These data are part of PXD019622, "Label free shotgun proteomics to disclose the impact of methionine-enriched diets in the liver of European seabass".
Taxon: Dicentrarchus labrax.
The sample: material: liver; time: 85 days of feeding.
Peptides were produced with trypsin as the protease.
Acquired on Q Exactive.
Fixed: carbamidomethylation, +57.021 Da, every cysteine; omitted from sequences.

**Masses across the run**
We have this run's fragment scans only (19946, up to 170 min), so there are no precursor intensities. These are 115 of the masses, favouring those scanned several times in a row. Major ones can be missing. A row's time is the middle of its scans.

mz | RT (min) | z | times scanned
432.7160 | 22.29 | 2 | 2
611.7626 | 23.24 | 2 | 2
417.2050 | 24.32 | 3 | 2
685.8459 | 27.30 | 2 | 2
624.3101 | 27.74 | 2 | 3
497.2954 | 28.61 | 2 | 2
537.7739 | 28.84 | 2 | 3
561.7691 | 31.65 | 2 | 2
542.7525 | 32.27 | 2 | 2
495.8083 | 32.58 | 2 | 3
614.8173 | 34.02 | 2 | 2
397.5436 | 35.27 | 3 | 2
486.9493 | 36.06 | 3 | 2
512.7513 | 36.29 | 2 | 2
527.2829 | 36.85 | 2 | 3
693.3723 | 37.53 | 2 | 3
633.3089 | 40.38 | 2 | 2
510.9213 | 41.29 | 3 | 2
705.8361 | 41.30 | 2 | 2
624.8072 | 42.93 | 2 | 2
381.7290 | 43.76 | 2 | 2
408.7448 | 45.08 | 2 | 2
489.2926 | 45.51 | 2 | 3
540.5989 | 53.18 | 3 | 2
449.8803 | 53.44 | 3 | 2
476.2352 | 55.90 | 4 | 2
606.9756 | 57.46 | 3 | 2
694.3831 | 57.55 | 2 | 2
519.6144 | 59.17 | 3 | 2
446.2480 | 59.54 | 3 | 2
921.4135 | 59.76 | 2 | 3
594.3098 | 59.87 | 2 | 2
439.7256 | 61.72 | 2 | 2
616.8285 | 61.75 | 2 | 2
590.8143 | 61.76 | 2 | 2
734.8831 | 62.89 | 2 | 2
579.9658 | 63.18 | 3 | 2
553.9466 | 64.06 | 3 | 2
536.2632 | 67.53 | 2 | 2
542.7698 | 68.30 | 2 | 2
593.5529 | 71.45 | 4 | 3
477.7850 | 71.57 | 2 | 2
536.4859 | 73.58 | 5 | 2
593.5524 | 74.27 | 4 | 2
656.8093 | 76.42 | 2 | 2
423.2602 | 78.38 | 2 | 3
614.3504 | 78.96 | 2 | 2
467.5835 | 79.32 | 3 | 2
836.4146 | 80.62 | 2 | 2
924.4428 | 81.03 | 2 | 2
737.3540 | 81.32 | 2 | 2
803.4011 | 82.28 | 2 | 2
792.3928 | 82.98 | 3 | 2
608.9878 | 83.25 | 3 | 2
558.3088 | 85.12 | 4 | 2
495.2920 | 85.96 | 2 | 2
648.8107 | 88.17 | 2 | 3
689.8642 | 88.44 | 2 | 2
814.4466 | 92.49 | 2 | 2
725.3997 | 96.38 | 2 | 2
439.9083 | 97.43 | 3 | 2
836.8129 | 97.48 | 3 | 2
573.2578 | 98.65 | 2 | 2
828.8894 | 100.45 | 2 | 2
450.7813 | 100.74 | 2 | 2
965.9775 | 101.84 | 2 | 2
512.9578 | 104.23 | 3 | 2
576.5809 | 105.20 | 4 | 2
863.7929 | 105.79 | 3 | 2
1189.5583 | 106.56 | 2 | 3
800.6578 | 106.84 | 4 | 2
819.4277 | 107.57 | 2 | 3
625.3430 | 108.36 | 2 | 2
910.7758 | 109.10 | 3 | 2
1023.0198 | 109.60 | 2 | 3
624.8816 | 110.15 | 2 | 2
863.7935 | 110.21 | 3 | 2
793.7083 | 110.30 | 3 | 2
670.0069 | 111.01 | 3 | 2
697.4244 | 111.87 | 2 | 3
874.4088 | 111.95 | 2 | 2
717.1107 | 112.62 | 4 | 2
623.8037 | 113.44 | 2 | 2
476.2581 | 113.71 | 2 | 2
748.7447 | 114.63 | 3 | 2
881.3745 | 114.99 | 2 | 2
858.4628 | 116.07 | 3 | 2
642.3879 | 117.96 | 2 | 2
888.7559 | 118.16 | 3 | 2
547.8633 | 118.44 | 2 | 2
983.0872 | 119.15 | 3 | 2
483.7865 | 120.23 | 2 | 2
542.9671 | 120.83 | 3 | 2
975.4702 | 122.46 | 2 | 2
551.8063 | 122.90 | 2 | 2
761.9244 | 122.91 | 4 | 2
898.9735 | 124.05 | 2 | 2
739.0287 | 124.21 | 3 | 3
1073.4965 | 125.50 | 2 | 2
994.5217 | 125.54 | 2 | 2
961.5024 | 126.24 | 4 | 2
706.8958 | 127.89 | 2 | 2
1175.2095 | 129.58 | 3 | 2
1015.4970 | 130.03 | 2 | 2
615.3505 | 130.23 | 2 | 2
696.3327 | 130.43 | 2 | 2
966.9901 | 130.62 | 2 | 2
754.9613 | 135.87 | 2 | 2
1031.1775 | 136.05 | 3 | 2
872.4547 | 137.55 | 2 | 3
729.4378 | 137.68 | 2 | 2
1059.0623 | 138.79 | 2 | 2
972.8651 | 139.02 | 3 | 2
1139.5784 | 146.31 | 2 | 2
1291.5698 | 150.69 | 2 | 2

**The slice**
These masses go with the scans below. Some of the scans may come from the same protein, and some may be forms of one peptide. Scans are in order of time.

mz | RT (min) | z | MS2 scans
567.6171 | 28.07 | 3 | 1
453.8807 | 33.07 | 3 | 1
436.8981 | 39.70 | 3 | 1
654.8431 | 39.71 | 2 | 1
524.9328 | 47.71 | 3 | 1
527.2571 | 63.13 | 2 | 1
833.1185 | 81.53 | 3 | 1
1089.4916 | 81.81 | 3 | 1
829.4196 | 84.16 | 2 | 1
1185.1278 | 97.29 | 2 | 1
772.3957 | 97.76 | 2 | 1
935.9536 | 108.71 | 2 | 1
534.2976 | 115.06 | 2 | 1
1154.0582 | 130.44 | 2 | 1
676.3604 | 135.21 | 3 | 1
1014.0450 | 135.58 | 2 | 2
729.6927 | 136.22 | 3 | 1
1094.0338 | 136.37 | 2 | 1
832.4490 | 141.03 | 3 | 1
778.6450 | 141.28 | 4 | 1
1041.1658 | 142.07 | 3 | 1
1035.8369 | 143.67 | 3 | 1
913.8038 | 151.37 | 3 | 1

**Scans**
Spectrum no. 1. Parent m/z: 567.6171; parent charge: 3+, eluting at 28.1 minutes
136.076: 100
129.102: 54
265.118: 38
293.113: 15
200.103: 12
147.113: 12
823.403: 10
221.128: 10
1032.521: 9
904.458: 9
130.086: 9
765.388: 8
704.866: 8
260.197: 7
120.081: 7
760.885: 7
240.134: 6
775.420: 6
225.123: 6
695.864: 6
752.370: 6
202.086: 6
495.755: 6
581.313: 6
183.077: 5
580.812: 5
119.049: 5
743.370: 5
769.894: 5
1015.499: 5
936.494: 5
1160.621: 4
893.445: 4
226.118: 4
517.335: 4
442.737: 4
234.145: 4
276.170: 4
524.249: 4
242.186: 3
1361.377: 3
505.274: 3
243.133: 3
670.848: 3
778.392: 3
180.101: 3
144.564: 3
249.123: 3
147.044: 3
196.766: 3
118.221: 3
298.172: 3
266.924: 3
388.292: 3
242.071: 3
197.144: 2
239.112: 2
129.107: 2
What it could be:
* YETFKQEEEEKLK | almost certain
From: Ubiquitin carboxyl-terminal hydrolase (uchl3, A0A8C4DZA0)
Ions assigned: 136.076 [imm. Y], 129.102 [y1-H2O], 265.118 [a2], 293.113 [b2], 147.113 [y1], 221.128 [internal TF-CO], 1032.521 [y8], 904.458 [y7], 130.086 [y1-NH3], 704.866 [y11²⁺], 260.197 [y2], 120.081 [imm. F], 775.420 [y6], 695.864 [y11-H2O²⁺], 581.313 [y9²⁺ 13C], 580.812 [y9²⁺], 1015.499 [y8-NH3], 1160.621 [y9], 517.335 [y4], 276.170 [internal FK], 242.186 [y2-H2O], 505.274 [internal TFKQ], 249.123 [internal TF], 388.292 [y3]

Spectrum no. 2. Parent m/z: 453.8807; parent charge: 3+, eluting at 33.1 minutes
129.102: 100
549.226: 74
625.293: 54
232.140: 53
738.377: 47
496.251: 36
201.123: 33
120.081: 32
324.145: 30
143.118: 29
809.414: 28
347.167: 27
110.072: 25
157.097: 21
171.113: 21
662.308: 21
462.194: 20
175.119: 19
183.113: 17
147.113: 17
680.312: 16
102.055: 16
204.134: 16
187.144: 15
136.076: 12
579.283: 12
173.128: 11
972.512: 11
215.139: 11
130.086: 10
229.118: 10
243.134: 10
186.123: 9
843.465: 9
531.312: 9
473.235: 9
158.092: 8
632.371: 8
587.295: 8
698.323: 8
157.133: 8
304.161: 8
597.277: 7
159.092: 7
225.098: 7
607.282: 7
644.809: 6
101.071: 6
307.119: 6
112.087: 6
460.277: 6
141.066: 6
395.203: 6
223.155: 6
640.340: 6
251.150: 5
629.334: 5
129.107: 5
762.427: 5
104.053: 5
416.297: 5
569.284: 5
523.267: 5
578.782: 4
What it could be:
* WHSSVTISDDGR | almost certain
From: Prolyl endopeptidase (LOC127358302, A0A8P4K7C4)
Ions assigned: 549.226 [y5], 232.140 [y2], 324.145 [b2], 347.167 [y3], 110.072 [imm. H], 662.308 [y6], 462.194 [y4], 175.119 [y1], 680.312 [b6-H2O], 158.092 [y1-NH3], 698.323 [b6], 597.277 [b5], 159.092 [imm. W], 112.087 [imm. R-NH3], 569.284 [a5]
Apparently also in the isolation window: VAIETGYR (2+, m/z 454.75): 171.113 [b2], 395.203 [y3], 496.251 [y4], 625.293 [y5], 738.377 [y6], 809.414 [y7]

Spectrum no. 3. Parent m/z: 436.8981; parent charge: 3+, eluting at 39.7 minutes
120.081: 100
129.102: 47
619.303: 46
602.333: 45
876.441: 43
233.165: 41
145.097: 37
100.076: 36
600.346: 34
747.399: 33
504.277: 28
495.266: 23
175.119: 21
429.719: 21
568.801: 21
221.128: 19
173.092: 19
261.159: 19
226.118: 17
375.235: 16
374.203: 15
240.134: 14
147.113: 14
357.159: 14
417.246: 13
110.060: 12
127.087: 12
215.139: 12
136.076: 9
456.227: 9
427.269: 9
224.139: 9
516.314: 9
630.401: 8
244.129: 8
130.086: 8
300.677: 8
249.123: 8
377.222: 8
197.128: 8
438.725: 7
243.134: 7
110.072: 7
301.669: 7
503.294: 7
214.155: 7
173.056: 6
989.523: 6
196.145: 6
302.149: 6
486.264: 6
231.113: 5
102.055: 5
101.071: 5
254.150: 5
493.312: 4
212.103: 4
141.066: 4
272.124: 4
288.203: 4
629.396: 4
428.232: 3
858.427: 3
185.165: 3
What it could be:
* ATFLEKDESIR | almost certain
From: Ubiquitin carboxyl-terminal hydrolase (uchl3, A0A8C4DZA0)
Ions assigned: 120.081 [imm. F], 619.303 [y5], 876.441 [y7], 233.165 [internal FL-CO], 145.097 [a2], 747.399 [y6], 504.277 [y4], 495.266 [y8²⁺], 175.119 [y1], 429.719 [y7-H2O²⁺], 568.801 [y9²⁺], 221.128 [internal TF-CO], 173.092 [b2], 261.159 [internal FL], 375.235 [y3], 374.203 [y6²⁺], 215.139 [internal LE-CO], 244.129 [y4-NH3²⁺], 249.123 [internal TF], 438.725 [y7²⁺], 243.134 [internal LE], 989.523 [y8], 302.149 [b3-H2O], 486.264 [y4-H2O], 231.113 [internal TF-H2O], 102.055 [imm. E], 288.203 [y2], 858.427 [y7-H2O]

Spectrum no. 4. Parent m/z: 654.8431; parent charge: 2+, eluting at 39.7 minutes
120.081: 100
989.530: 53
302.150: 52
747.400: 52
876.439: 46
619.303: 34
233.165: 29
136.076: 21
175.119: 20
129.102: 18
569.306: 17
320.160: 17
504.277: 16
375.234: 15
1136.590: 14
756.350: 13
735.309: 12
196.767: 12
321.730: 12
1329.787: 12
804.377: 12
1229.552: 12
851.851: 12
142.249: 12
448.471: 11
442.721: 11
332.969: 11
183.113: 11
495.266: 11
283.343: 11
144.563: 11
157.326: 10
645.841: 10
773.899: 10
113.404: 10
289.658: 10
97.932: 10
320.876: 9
The same neutral mass as scan 3, in a different charge state and at about the same time. Recurring here: that scan's y1, y3, y4, y5, y6, y7, y8 and y8²⁺.
What it could be:
* ATFLEKDESIR | almost certain
From: Ubiquitin carboxyl-terminal hydrolase (uchl3, A0A8C4DZA0)
Ions assigned: 120.081 [imm. F], 989.530 [y8], 302.150 [b3-H2O], 747.400 [y6], 876.439 [y7], 619.303 [y5], 175.119 [y1], 320.160 [b3], 504.277 [y4], 375.234 [y3], 1136.590 [y9], 495.266 [y8²⁺], 645.841 [parent-H2O²⁺]

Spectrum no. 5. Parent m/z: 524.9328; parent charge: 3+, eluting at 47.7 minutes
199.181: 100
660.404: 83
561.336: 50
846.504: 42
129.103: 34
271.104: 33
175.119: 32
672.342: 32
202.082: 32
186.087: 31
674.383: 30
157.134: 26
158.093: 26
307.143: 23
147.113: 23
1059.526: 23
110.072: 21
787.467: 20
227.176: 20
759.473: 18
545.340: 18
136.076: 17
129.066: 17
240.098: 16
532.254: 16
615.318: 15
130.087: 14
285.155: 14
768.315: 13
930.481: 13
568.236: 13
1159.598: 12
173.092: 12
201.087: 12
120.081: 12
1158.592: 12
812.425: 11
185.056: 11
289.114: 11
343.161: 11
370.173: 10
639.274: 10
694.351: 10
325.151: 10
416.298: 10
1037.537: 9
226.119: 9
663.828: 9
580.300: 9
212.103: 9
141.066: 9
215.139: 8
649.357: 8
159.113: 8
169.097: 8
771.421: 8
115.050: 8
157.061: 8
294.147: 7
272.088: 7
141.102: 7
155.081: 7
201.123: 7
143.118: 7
What it could be:
* QQEAEAELEELKR | highly likely
From: Non-muscle caldesmon (cald1a, A0A8C4HGR1)
Ions assigned: 175.119 [y1], 674.383 [y5], 158.093 [y1-NH3], 787.467 [y6], 545.340 [y4], 240.098 [b2-NH3], 768.315 [b7-H2O], 568.236 [b5-H2O], 639.274 [b6-H2O], 416.298 [y3]

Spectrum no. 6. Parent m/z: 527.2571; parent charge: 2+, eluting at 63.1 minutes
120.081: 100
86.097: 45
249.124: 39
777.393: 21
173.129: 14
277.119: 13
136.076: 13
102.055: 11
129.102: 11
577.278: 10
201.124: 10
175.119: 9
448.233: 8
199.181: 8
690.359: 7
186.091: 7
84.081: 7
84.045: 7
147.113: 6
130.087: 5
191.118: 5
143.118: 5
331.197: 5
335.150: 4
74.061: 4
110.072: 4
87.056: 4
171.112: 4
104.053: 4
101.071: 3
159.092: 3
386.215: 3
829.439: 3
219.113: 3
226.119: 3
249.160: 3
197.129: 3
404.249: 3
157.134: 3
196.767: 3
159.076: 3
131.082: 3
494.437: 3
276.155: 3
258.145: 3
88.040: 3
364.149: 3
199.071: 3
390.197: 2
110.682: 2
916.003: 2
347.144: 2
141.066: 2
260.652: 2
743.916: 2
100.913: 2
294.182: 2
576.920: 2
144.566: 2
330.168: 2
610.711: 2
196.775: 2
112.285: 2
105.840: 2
What it could be:
* FESLELCR | almost certain
From: Clathrin heavy chain (cltca, A0A8P4G7Q3)
Ions assigned: 120.081 [imm. F], 86.097 [imm. L/I], 249.124 [a2], 777.393 [y6], 173.129 [internal SL-CO], 277.119 [b2], 102.055 [imm. E], 577.278 [y4], 201.124 [internal SL], 175.119 [y1], 448.233 [y3], 690.359 [y5], 84.045 [imm. E-H2O], 335.150 [y2], 364.149 [b3], 330.168 [internal ESL]

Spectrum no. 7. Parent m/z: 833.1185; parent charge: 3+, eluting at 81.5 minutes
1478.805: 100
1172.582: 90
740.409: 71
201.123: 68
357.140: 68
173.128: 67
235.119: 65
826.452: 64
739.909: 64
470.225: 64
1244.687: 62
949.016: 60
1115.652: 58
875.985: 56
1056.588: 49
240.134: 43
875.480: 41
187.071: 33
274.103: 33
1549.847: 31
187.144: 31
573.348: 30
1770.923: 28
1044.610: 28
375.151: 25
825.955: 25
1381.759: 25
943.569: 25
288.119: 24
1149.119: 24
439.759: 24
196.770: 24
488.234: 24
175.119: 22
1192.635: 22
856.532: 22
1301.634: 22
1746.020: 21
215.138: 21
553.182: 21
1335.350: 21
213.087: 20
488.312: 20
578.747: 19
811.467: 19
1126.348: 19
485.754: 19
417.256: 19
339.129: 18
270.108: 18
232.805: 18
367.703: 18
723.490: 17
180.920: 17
What it could be:
* ISGETIFVTAPHEATSGIIGVNRK | almost certain
From: Clathrin heavy chain (cltca, A0A8P4G7Q3)
Ions assigned: 1478.805 [y14], 740.409 [y14²⁺ 13C], 201.123 [b2], 173.128 [a2], 235.119 [internal PH], 739.909 [y14²⁺], 470.225 [b5-H2O], 1244.687 [y12], 949.016 [y18²⁺], 1115.652 [y11], 875.985 [y17²⁺ 13C], 240.134 [b3-H2O], 875.480 [y17²⁺], 187.071 [internal GE], 274.103 [internal SGE], 1549.847 [y15], 187.144 [internal TI-CO], 573.348 [y5], 1044.610 [y10], 375.151 [internal SGET], 825.955 [y16²⁺], 1381.759 [y13], 943.569 [y9], 288.119 [internal GET], 1149.119 [y22²⁺], 488.234 [b5], 1192.635 [y23²⁺], 856.532 [y8], 215.138 [internal TI], 417.256 [y3], 270.108 [internal GET-H2O]

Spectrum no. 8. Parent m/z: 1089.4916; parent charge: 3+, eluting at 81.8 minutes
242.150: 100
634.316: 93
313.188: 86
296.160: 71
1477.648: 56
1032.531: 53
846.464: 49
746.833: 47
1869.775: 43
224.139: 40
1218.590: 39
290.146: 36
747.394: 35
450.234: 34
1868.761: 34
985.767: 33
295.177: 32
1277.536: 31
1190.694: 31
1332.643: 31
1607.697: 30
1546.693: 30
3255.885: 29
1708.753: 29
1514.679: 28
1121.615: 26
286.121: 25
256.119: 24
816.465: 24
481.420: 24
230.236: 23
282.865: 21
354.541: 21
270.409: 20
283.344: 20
What it could be:
* QLAPGMVQQMQSVCTDCNGEGEVISEKDR | almost certain
From: DnaJ homolog subfamily A member 2 (dnaja2a, A0A8C4F5Q2)
Ions assigned: 242.150 [b2], 634.316 [y5], 313.188 [b3], 296.160 [b3-NH3], 1477.648 [y26²⁺], 1032.531 [y9], 846.464 [y7], 746.833 [y13²⁺], 1869.775 [y16 13C], 224.139 [b2-H2O], 1218.590 [y11], 290.146 [y2], 747.394 [y6], 450.234 [b5-NH3], 1868.761 [y16], 295.177 [b3-H2O], 1332.643 [y12], 1607.697 [y14], 1546.693 [b28²⁺], 1708.753 [y15], 286.121 [internal PGM]

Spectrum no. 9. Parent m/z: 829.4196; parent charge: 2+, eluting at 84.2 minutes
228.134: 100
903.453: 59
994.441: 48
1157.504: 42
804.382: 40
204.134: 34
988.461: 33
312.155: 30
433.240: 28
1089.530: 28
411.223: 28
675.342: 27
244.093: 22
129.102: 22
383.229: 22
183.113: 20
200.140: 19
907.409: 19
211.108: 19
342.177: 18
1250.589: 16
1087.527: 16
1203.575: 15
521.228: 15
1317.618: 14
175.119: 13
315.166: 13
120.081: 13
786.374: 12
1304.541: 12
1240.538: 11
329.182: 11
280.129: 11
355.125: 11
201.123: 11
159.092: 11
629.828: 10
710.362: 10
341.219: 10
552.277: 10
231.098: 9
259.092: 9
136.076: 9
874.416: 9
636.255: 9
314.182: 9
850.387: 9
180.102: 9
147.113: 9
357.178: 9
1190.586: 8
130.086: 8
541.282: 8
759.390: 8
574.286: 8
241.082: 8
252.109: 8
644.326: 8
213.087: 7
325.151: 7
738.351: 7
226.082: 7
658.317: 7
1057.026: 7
What it could be:
* LNINNWVENQTQGK | almost certain
From: Leukocyte elastase inhibitor (ILEU, E6ZI89)
Ions assigned: 228.134 [b2], 903.453 [y8], 804.382 [y7], 204.134 [y2], 433.240 [y4], 1089.530 [y9], 675.342 [y6], 244.093 [internal EN], 129.102 [y1-H2O], 200.140 [a2], 211.108 [b2-NH3], 342.177 [internal NIN], 1203.575 [y10], 1317.618 [y11], 315.166 [y3-NH3], 786.374 [y7-H2O], 159.092 [imm. W], 341.219 [b3], 552.277 [b5-NH3], 314.182 [y3-H2O], 147.113 [y1], 130.086 [y1-NH3], 738.351 [b6-NH3], 226.082 [internal EN-H2O], 658.317 [y6-NH3]

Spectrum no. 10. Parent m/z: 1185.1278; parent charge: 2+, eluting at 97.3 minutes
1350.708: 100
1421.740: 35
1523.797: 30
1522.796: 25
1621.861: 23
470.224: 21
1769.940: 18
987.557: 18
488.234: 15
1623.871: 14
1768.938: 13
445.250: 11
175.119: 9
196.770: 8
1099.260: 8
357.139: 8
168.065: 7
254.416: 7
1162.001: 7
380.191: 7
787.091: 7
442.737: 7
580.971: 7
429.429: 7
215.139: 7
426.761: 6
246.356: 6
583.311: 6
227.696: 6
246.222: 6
Relative to scan 7, the neutral mass is about 128.09 Da lighter. The peaks in common include that scan's b5. Moved by the same mass: that scan's y5 to 445.250 (y4 here), y11 to 987.557 (y10 here), y14 to 1350.708 (y13 here), y15 to 1421.740 (y14 here).
What it could be:
* ISGETIFVTAPHEATSGIIGVNR | highly likely
From: Clathrin heavy chain (cltca, A0A8P4G7Q3)
Ions assigned: 1350.708 [y13], 1421.740 [y14], 1523.797 [y15 13C], 1522.796 [y15], 1621.861 [y16], 470.224 [b5-H2O], 1769.940 [y17 13C], 987.557 [y10], 488.234 [b5], 1768.938 [y17], 445.250 [y4], 175.119 [y1], 215.139 [internal TI], 583.311 [b6-H2O]

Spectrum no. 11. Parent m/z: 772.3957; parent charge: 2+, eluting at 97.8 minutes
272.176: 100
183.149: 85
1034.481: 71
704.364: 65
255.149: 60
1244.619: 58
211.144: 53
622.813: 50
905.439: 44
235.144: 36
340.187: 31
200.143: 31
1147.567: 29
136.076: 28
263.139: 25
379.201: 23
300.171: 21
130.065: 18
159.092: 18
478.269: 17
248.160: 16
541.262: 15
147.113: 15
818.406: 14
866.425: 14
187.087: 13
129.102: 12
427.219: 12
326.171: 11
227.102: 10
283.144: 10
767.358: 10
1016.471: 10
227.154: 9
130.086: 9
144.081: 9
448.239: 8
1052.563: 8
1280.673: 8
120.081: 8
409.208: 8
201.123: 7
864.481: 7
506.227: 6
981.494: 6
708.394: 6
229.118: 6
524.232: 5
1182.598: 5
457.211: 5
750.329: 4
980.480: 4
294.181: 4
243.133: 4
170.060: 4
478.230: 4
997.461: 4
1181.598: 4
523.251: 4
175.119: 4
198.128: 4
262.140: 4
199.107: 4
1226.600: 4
What it could be:
* WLPLESNPEVMTK | almost certain
From: Ubiquitin carboxyl-terminal hydrolase (uchl3, A0A8C4DZA0)
Ions assigned: 272.176 [a2], 183.149 [internal LP-CO], 1034.481 [y9], 704.364 [y6], 1244.619 [y11], 211.144 [internal LP], 622.813 [y11²⁺], 905.439 [y8], 340.187 [internal PLE], 1147.567 [y10], 379.201 [y3], 300.171 [b2], 159.092 [imm. W], 478.269 [y4], 248.160 [y2], 541.262 [internal PLESN], 147.113 [y1], 818.406 [y7], 129.102 [y1-H2O], 427.219 [internal PLES], 326.171 [internal PEV], 227.102 [internal PE], 1016.471 [y9-H2O], 130.086 [y1-NH3], 201.123 [internal EV-CO], 229.118 [internal EV], 457.211 [internal PEVM], 243.133 [internal LE], 199.107 [internal PE-CO], 1226.600 [y11-H2O]

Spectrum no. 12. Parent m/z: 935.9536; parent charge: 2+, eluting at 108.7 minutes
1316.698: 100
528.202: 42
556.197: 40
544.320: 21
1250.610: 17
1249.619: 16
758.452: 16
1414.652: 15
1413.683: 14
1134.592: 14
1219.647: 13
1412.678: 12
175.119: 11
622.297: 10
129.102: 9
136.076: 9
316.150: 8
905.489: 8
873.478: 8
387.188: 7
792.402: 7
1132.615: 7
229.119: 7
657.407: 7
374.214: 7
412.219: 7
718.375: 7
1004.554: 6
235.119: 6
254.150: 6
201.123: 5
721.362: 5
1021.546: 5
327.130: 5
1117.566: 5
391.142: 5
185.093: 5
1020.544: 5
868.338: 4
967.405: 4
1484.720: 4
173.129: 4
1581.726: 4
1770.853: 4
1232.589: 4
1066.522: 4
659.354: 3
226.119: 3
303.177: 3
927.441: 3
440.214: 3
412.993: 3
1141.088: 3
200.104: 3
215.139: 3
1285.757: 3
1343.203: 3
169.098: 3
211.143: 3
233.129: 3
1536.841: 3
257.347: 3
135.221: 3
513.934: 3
What it could be:
* ASIDAYDNFDTIGLAQR isolated at M+1 | almost certain
From: a variant or close relative of Clathrin heavy chain (cltca, A0A8P4G7Q3)
Ions assigned: 544.320 [y5], 1249.619 [y11], 758.452 [y7], 1413.683 [y12 13C], 1134.592 [y10], 1412.678 [y12], 175.119 [y1], 136.076 [imm. Y], 316.150 [internal SID], 873.478 [y8], 387.188 [b4], 657.407 [y6], 374.214 [y3], 254.150 [b3-H2O], 1021.546 [y9 13C], 1117.566 [y10-NH3], 1020.544 [y9], 1581.726 [y14-NH3], 1232.589 [y11-NH3], 303.177 [y2], 440.214 [b5-H2O]

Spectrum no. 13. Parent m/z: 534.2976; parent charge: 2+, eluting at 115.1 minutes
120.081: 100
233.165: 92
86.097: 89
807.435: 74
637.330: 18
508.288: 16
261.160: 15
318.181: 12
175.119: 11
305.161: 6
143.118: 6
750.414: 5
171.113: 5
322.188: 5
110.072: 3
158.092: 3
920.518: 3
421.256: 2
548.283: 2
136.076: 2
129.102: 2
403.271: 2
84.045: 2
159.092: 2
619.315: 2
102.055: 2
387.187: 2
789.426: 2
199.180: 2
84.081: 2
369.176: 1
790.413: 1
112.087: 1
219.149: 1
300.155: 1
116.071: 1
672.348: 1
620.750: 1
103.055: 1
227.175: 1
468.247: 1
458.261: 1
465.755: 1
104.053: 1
What it could be:
* FIGLESVFR | almost certain
From: 15-oxoprostaglandin 13-reductase (A0A8C4DKS5)
Ions assigned: 120.081 [imm. F], 233.165 [a2], 86.097 [imm. L/I], 807.435 [y7], 637.330 [y5], 508.288 [y4], 261.160 [b2], 318.181 [b3], 175.119 [y1], 305.161 [y2-NH3], 143.118 [internal IG-CO], 750.414 [y6], 171.113 [internal IG], 322.188 [y2], 158.092 [y1-NH3], 920.518 [y8], 421.256 [y3], 84.045 [imm. E-H2O], 619.315 [y5-H2O], 102.055 [imm. E], 387.187 [internal GLES], 789.426 [y7-H2O], 790.413 [y7-NH3], 112.087 [imm. R-NH3], 300.155 [internal GLE]

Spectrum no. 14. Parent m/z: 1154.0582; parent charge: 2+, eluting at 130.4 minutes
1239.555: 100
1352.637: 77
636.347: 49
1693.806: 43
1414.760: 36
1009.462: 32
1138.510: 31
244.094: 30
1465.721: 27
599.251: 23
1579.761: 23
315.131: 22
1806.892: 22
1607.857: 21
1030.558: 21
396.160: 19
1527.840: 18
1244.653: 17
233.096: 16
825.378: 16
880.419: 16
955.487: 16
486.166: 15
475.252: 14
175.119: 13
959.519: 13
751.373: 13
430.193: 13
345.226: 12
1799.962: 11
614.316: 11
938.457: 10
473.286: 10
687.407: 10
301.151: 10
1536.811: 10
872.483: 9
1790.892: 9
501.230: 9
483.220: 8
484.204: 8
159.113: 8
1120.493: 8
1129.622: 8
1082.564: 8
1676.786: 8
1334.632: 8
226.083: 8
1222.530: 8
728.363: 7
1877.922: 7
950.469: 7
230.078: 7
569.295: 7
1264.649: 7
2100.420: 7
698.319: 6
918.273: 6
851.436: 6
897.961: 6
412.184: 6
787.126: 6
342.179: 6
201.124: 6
What it could be:
* SVNEALNNLLTEEEDYQGLR | almost certain
From: a variant or close relative of Clathrin heavy chain (cltca, A0A8P4G7Q3)
Ions assigned: 1239.555 [y10], 1352.637 [y11], 636.347 [y5], 1693.806 [y14], 1009.462 [y8], 1138.510 [y9], 244.094 [internal NE], 1465.721 [y12], 1579.761 [y13], 315.131 [internal NEA], 1806.892 [y15], 825.378 [b8-NH3], 880.419 [y7], 955.487 [b9], 175.119 [y1], 751.373 [y6], 430.193 [b4], 345.226 [y3], 614.316 [b6], 938.457 [b9-NH3], 473.286 [y4], 301.151 [b3], 501.230 [b5], 483.220 [b5-H2O], 484.204 [b5-NH3], 159.113 [a2], 1120.493 [y9-H2O], 1676.786 [y14-NH3], 1334.632 [y11-H2O], 226.083 [internal NE-H2O], 1222.530 [y10-NH3], 728.363 [b7], 1877.922 [y16], 412.184 [b4-H2O], 342.179 [internal LNN]

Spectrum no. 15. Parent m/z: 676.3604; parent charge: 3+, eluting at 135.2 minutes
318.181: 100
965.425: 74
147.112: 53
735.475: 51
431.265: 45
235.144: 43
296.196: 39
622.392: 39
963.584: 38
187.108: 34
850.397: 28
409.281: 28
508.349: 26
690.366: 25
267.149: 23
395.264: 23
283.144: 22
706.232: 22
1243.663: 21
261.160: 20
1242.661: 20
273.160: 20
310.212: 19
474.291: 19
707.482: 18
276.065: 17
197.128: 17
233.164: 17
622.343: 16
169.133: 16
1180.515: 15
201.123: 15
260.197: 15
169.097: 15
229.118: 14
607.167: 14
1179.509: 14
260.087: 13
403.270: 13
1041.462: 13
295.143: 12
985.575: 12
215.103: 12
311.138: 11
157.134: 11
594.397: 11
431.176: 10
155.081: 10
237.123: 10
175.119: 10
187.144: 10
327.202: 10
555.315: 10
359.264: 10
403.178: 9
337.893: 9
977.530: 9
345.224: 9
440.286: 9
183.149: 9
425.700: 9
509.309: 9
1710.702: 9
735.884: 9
What it could be:
* LPVVVGGLLDVDCSEDVIK | almost certain
From: Clathrin heavy chain (cltca, A0A8P4G7Q3)
Ions assigned: 965.425 [y8], 147.112 [y1], 735.475 [b8], 296.196 [internal PVV], 622.392 [b7], 963.584 [b10], 850.397 [y7], 409.281 [b4], 508.349 [b5], 690.366 [y6], 395.264 [internal PVVV], 310.212 [b3], 474.291 [y4], 707.482 [a8], 1180.515 [y10 13C], 260.197 [y2], 1179.509 [y10], 594.397 [a7], 431.176 [internal SEDV], 327.202 [internal VGGL], 359.264 [y3], 183.149 [a2], 425.700 [y7²⁺], 509.309 [internal PVVVGG]

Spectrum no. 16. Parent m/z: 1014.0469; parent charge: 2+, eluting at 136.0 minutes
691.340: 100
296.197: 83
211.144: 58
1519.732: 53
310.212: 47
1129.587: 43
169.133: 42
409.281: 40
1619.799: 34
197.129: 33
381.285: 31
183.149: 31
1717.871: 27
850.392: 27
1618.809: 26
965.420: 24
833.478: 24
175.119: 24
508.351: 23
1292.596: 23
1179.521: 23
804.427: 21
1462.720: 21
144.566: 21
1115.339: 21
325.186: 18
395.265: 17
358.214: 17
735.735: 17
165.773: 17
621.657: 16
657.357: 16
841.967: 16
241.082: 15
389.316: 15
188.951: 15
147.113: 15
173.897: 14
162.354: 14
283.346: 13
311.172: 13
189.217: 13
Same neutral mass as scan 15, in a different charge state. The peaks in common include that scan's b3, b4, b5, y1, y7, y8 and y10.
What it could be:
* LPVVVGGLLDVDCSEDVIK | highly likely
From: Clathrin heavy chain (cltca, A0A8P4G7Q3)
Ions assigned: 296.197 [internal PVV], 211.144 [b2], 1519.732 [y14], 310.212 [b3], 409.281 [b4], 1619.799 [y15 13C], 381.285 [a4], 183.149 [a2], 1717.871 [y16], 850.392 [y7], 1618.809 [y15], 965.420 [y8], 508.351 [b5], 1292.596 [y11], 1179.521 [y10], 1462.720 [y13], 395.265 [internal PVVV], 147.113 [y1]

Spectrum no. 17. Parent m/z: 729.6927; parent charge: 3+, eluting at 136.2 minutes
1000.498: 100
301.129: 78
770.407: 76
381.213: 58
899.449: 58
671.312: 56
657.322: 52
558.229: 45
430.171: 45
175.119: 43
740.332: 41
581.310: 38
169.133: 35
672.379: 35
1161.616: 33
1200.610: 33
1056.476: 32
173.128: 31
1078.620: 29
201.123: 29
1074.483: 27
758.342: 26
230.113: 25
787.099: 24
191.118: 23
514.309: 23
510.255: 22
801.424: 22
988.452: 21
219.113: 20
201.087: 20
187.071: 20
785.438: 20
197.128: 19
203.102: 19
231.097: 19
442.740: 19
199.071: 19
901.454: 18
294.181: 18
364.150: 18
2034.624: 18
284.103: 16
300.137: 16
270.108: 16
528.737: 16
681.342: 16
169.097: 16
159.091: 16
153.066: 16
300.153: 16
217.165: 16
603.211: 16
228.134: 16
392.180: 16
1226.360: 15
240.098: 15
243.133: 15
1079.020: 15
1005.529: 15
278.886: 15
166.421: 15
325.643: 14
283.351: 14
What it could be:
* YHEQLSTQSLTELFESFK | almost certain
From: Clathrin heavy chain (cltca, A0A8P4G7Q3)
Ions assigned: 1000.498 [y8], 301.129 [b2], 770.407 [y6], 381.213 [y3], 899.449 [y7], 671.312 [b5], 657.322 [y5], 558.229 [b4], 430.171 [b3], 740.332 [b6-H2O], 1200.610 [y10], 1056.476 [b9-H2O], 173.128 [internal LS-CO], 201.123 [internal LS], 1074.483 [b9], 758.342 [b6], 230.113 [internal TQ], 510.255 [y4], 203.102 [internal TE-CO], 231.097 [internal TE], 294.181 [y2], 364.150 [internal FES], 528.737 [b9-H2O²⁺], 243.133 [internal EL]

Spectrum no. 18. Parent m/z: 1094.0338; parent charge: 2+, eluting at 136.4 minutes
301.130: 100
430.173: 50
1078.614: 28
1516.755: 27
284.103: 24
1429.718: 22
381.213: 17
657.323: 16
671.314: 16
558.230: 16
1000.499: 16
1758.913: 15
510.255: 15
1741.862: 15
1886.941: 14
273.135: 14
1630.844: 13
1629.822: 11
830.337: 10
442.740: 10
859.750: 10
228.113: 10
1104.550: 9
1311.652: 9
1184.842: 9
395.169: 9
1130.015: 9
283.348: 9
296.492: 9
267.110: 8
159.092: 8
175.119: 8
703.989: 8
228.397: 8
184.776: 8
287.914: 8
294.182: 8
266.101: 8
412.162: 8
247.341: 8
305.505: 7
The same neutral mass as scan 17, at another charge and at about the same time. Shared peaks include that scan's b3, b4, b5, y2, y3, y4, y5 and y8.
What it could be:
* YHEQLSTQSLTELFESFK | almost certain
From: Clathrin heavy chain (cltca, A0A8P4G7Q3)
Ions assigned: 301.130 [b2], 430.173 [b3], 1516.755 [y13], 1429.718 [y12], 381.213 [y3], 657.323 [y5], 671.314 [b5], 558.230 [b4], 1000.499 [y8], 510.255 [y4], 1886.941 [y16], 273.135 [a2], 1629.822 [y14], 1311.652 [y11-NH3], 395.169 [internal HEQ], 267.110 [internal HE], 294.182 [y2], 412.162 [b3-H2O]

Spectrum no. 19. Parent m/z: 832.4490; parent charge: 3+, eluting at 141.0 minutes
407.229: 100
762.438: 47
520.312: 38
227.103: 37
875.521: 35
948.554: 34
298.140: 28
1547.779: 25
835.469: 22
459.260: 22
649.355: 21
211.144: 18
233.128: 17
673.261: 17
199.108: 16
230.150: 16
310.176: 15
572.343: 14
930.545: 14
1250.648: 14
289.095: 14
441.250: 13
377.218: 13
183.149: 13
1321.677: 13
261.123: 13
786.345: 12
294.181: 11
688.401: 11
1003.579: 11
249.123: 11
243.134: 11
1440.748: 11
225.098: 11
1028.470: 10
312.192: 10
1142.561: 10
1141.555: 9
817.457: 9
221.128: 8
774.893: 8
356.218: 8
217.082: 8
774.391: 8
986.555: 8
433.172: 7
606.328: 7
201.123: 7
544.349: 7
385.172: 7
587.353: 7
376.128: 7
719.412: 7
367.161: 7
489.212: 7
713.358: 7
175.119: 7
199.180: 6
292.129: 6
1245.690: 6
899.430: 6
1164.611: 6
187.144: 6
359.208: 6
What it could be:
* TKFPLTFIPEASCQILELPYK | almost certain
From: Leukocyte elastase inhibitor (ILEU, E6ZI89)
Ions assigned: 407.229 [y3], 762.438 [y6], 520.312 [y4], 227.103 [internal PE], 875.521 [y7], 948.554 [b8], 298.140 [internal PEA], 1547.779 [y13], 835.469 [b7], 459.260 [internal FPLT], 649.355 [y5], 211.144 [internal PL], 233.128 [internal PY-CO], 673.261 [internal PEASCQ], 199.108 [internal PE-CO], 230.150 [b2], 310.176 [y2], 572.343 [internal PLTFI], 930.545 [b8-H2O], 1250.648 [y10], 289.095 [internal CQ], 377.218 [b3], 183.149 [internal PL-CO], 1321.677 [y11], 261.123 [internal PY], 294.181 [b5²⁺], 688.401 [b6], 1003.579 [y8], 249.123 [internal TF], 243.134 [internal LE], 312.192 [internal PLT], 817.457 [b7-H2O], 221.128 [internal TF-CO], 774.893 [y13²⁺ 13C], 356.218 [internal ILE], 774.391 [y13²⁺], 986.555 [y8-NH3], 385.172 [internal PEAS], 587.353 [b5], 376.128 [internal SCQ], 489.212 [internal SCQI], 1245.690 [b11], 359.208 [b3-H2O]

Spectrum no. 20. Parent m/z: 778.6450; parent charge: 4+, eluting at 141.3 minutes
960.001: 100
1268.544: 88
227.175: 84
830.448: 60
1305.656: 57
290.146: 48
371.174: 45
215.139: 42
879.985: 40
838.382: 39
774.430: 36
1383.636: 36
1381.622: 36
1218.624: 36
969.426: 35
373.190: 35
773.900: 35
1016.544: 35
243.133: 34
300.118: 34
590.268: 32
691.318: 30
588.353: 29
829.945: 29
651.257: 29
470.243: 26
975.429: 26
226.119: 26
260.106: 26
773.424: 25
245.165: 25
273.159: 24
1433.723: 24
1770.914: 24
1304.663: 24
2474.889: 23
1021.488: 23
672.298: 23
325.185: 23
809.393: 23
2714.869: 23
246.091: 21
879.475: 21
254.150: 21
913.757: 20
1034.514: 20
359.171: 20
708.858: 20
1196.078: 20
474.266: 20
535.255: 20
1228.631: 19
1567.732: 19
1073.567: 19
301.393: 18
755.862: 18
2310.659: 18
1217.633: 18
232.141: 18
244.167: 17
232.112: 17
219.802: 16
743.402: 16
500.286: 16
What it could be:
* LLEMNLIHAPQVADAILGNQMFTHYDR isolated at M+1 | more likely than not
* LLEMN[+0.9840]LIHAPQVADAILGNQMFTHYDR | less likely
Either deamidation, or the instrument picked a heavier isotope.
From: a variant or close relative of Clathrin heavy chain (cltca, A0A8P4G7Q3)
Ions assigned for the first candidate: 1268.544 [y10], 227.175 [b2], 290.146 [y2], 838.382 [y6], 1381.622 [y11], 969.426 [y7], 773.900 [parent-H2O⁴⁺], 590.268 [y4], 691.318 [y5], 325.185 [internal PQV], 359.171 [internal MNL]

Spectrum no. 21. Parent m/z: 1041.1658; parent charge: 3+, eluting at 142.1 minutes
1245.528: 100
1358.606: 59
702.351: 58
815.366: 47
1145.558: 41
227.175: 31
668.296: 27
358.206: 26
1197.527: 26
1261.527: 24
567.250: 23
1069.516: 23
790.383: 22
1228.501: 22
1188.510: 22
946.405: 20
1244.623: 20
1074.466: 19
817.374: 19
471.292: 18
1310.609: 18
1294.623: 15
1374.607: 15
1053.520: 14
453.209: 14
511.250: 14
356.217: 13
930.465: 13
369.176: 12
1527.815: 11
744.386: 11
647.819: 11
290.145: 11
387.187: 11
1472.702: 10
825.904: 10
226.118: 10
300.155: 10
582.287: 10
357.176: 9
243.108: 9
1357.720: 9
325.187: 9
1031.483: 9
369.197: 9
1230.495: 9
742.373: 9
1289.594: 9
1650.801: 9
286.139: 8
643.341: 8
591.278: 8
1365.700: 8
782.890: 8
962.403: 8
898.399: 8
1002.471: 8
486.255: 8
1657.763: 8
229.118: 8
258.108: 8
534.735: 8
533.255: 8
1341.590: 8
What it could be:
* LLEMNLM[+15.9949]HAPQVADAILGNQMFTNYDR | about even
* LLEM[+15.9949]NLMHAPQVADAILGNQMFTNYDR | about even
The fragments leave the site open.
From: Clathrin heavy chain (cltca, A0A8P4G7Q3)
Ions assigned for the first candidate: 1245.528 [y10], 1358.606 [y11], 815.366 [y6], 1145.558 [b21-NH3²⁺], 227.175 [b2], 668.296 [y5], 567.250 [y4], 1069.516 [b9], 790.383 [b14²⁺], 1228.501 [y10-NH3], 1188.510 [y9], 946.405 [y7], 1074.466 [y8], 1294.623 [b11], 453.209 [y3], 511.250 [internal PQVAD], 356.217 [b3], 930.465 [b17-NH3²⁺], 647.819 [b11²⁺], 290.145 [y2], 825.904 [b15²⁺], 226.118 [internal PQ], 300.155 [internal DAI], 582.287 [internal PQVADA], 357.176 [internal VADA], 243.108 [internal NQ], 325.187 [internal PQV], 1650.801 [b15], 286.139 [internal VAD], 1657.763 [y14], 258.108 [internal ADA], 1341.590 [y11-NH3]

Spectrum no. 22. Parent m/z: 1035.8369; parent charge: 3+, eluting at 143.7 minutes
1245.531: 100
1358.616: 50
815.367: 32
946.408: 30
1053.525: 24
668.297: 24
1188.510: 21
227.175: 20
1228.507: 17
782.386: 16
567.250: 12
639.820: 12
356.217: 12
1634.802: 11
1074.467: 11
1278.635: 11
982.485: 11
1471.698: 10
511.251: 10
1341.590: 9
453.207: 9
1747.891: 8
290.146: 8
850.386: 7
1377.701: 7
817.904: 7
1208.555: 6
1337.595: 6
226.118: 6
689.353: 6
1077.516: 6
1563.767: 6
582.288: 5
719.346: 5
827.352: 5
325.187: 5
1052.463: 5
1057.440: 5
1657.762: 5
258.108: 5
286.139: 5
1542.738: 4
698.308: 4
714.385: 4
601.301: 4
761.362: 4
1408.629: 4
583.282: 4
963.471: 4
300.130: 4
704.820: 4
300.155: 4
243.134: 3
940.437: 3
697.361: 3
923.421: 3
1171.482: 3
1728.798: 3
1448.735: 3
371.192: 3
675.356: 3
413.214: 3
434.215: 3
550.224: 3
What it could be:
* LLEMNLMHAPQVADAILGNQMFTNYDR | almost certain
From: Clathrin heavy chain (cltca, A0A8P4G7Q3)
Ions assigned: 1245.531 [y10], 1358.616 [y11], 815.367 [y6], 946.408 [y7], 1053.525 [b9], 668.297 [y5], 1188.510 [y9], 227.175 [b2], 1228.507 [y10-NH3], 782.386 [b14²⁺], 567.250 [y4], 639.820 [b11²⁺], 356.217 [b3], 1634.802 [b15], 1074.467 [y8], 1278.635 [b11], 982.485 [b8], 1471.698 [y12], 511.251 [internal PQVAD], 1341.590 [y11-NH3], 453.207 [y3], 1747.891 [b16], 290.146 [y2], 1377.701 [b12], 817.904 [b15²⁺], 226.118 [internal PQ], 689.353 [b12²⁺], 1563.767 [b14], 582.288 [internal PQVADA], 325.187 [internal PQV], 1057.440 [y8-NH3], 1657.762 [y14], 258.108 [internal ADA], 286.139 [internal VAD], 1542.738 [y13], 714.385 [b6], 601.301 [b5], 300.130 [internal GNQ], 300.155 [internal DAI], 243.134 [internal LE], 697.361 [b6-NH3], 1171.482 [y9-NH3], 1728.798 [y15], 1448.735 [b13], 371.192 [internal ADAI], 413.214 [internal LGNQ], 434.215 [internal HAPQ], 550.224 [y4-NH3]

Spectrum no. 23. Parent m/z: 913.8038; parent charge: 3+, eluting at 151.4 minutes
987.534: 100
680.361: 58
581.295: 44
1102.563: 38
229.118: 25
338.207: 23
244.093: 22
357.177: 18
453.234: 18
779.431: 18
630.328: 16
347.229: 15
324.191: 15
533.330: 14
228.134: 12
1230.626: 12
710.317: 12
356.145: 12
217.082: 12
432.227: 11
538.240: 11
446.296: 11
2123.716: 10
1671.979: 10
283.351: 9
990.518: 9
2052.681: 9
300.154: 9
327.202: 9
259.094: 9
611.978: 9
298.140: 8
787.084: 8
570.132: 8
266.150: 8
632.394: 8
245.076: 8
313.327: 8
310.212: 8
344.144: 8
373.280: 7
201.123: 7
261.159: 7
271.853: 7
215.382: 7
What it could be:
* [-17.0265]-QLIDQVVQTALSETQDPEEVSVTVK | almost certain
From: a variant or close relative of Clathrin heavy chain (cltca, A0A8P4G7Q3)
Ions assigned: 987.534 [y9], 680.361 [b6], 581.295 [b5], 1102.563 [y10], 229.118 [internal ID], 338.207 [b3], 244.093 [internal DQ], 357.177 [internal IDQ], 453.234 [b4], 779.431 [b7], 347.229 [y3], 533.330 [y5], 228.134 [internal QV], 1230.626 [y11], 356.145 [internal PEE], 217.082 [internal SE], 446.296 [y4], 990.518 [b9-H2O], 327.202 [internal QVV], 259.094 [internal EE], 632.394 [y6], 310.212 [a3], 201.123 [internal LS]

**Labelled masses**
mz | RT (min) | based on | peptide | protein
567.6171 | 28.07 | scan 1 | YETFKQEEEEKLK | uchl3
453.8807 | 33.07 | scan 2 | WHSSVTISDDGR | Prolyl endopeptidase (A0A8P4K7C4)
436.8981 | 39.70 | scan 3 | ATFLEKDESIR | uchl3
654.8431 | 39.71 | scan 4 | ATFLEKDESIR | uchl3
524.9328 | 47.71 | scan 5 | QQEAEAELEELKR | cald1a
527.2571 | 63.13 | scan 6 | FESLELCR | cltca
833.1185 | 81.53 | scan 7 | ISGETIFVTAPHEATSGIIGVNRK | cltca
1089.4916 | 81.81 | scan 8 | QLAPGMVQQMQSVCTDCNGEGEVISEKDR | dnaja2a
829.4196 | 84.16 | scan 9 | LNINNWVENQTQGK | ILEU
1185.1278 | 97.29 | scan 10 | ISGETIFVTAPHEATSGIIGVNR | cltca
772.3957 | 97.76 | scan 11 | WLPLESNPEVMTK | uchl3
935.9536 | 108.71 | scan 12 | ASIDAYDNFDTIGLAQR isolated at M+1 | a variant or close relative of cltca
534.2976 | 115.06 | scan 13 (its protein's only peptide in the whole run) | FIGLESVFR | 15-oxoprostaglandin 13-reductase (A0A8C4DKS5) (rests on one peptide)
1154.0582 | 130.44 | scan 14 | SVNEALNNLLTEEEDYQGLR | a variant or close relative of cltca
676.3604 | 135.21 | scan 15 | LPVVVGGLLDVDCSEDVIK | cltca
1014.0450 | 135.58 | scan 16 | LPVVVGGLLDVDCSEDVIK | cltca
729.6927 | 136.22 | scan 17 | YHEQLSTQSLTELFESFK | cltca
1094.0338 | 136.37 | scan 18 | YHEQLSTQSLTELFESFK | cltca
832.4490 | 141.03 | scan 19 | TKFPLTFIPEASCQILELPYK | ILEU
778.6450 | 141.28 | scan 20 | LLEMNLIHAPQVADAILGNQMFTHYDR isolated at M+1 (uncertain) | a variant or close relative of cltca
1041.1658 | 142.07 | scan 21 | LLEMNLM[+15.9949]HAPQVADAILGNQMFTNYDR (site uncertain) | cltca
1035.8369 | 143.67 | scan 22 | LLEMNLMHAPQVADAILGNQMFTNYDR | cltca
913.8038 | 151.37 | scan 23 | [-17.0265]-QLIDQVVQTALSETQDPEEVSVTVK | a variant or close relative of cltca

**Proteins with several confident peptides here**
- Scans 1, 3, 4 and 11: 3 peptides of Ubiquitin carboxyl-terminal hydrolase (uchl3, A0A8C4DZA0). These scans cover residues 6-18, 62-74 and 135-145 of its 232 residues.
- Scans 6, 7, 10, 12, 14, 15, 16, 17, 18, 20, 21, 22 and 23: 10 peptides of Clathrin heavy chain (cltca, A0A8P4G7Q3) or of its close relatives.
- Scans 9 and 19: 2 peptides of Leukocyte elastase inhibitor (ILEU, E6ZI89). These scans cover residues 134-147 and 206-226 of its 384 residues.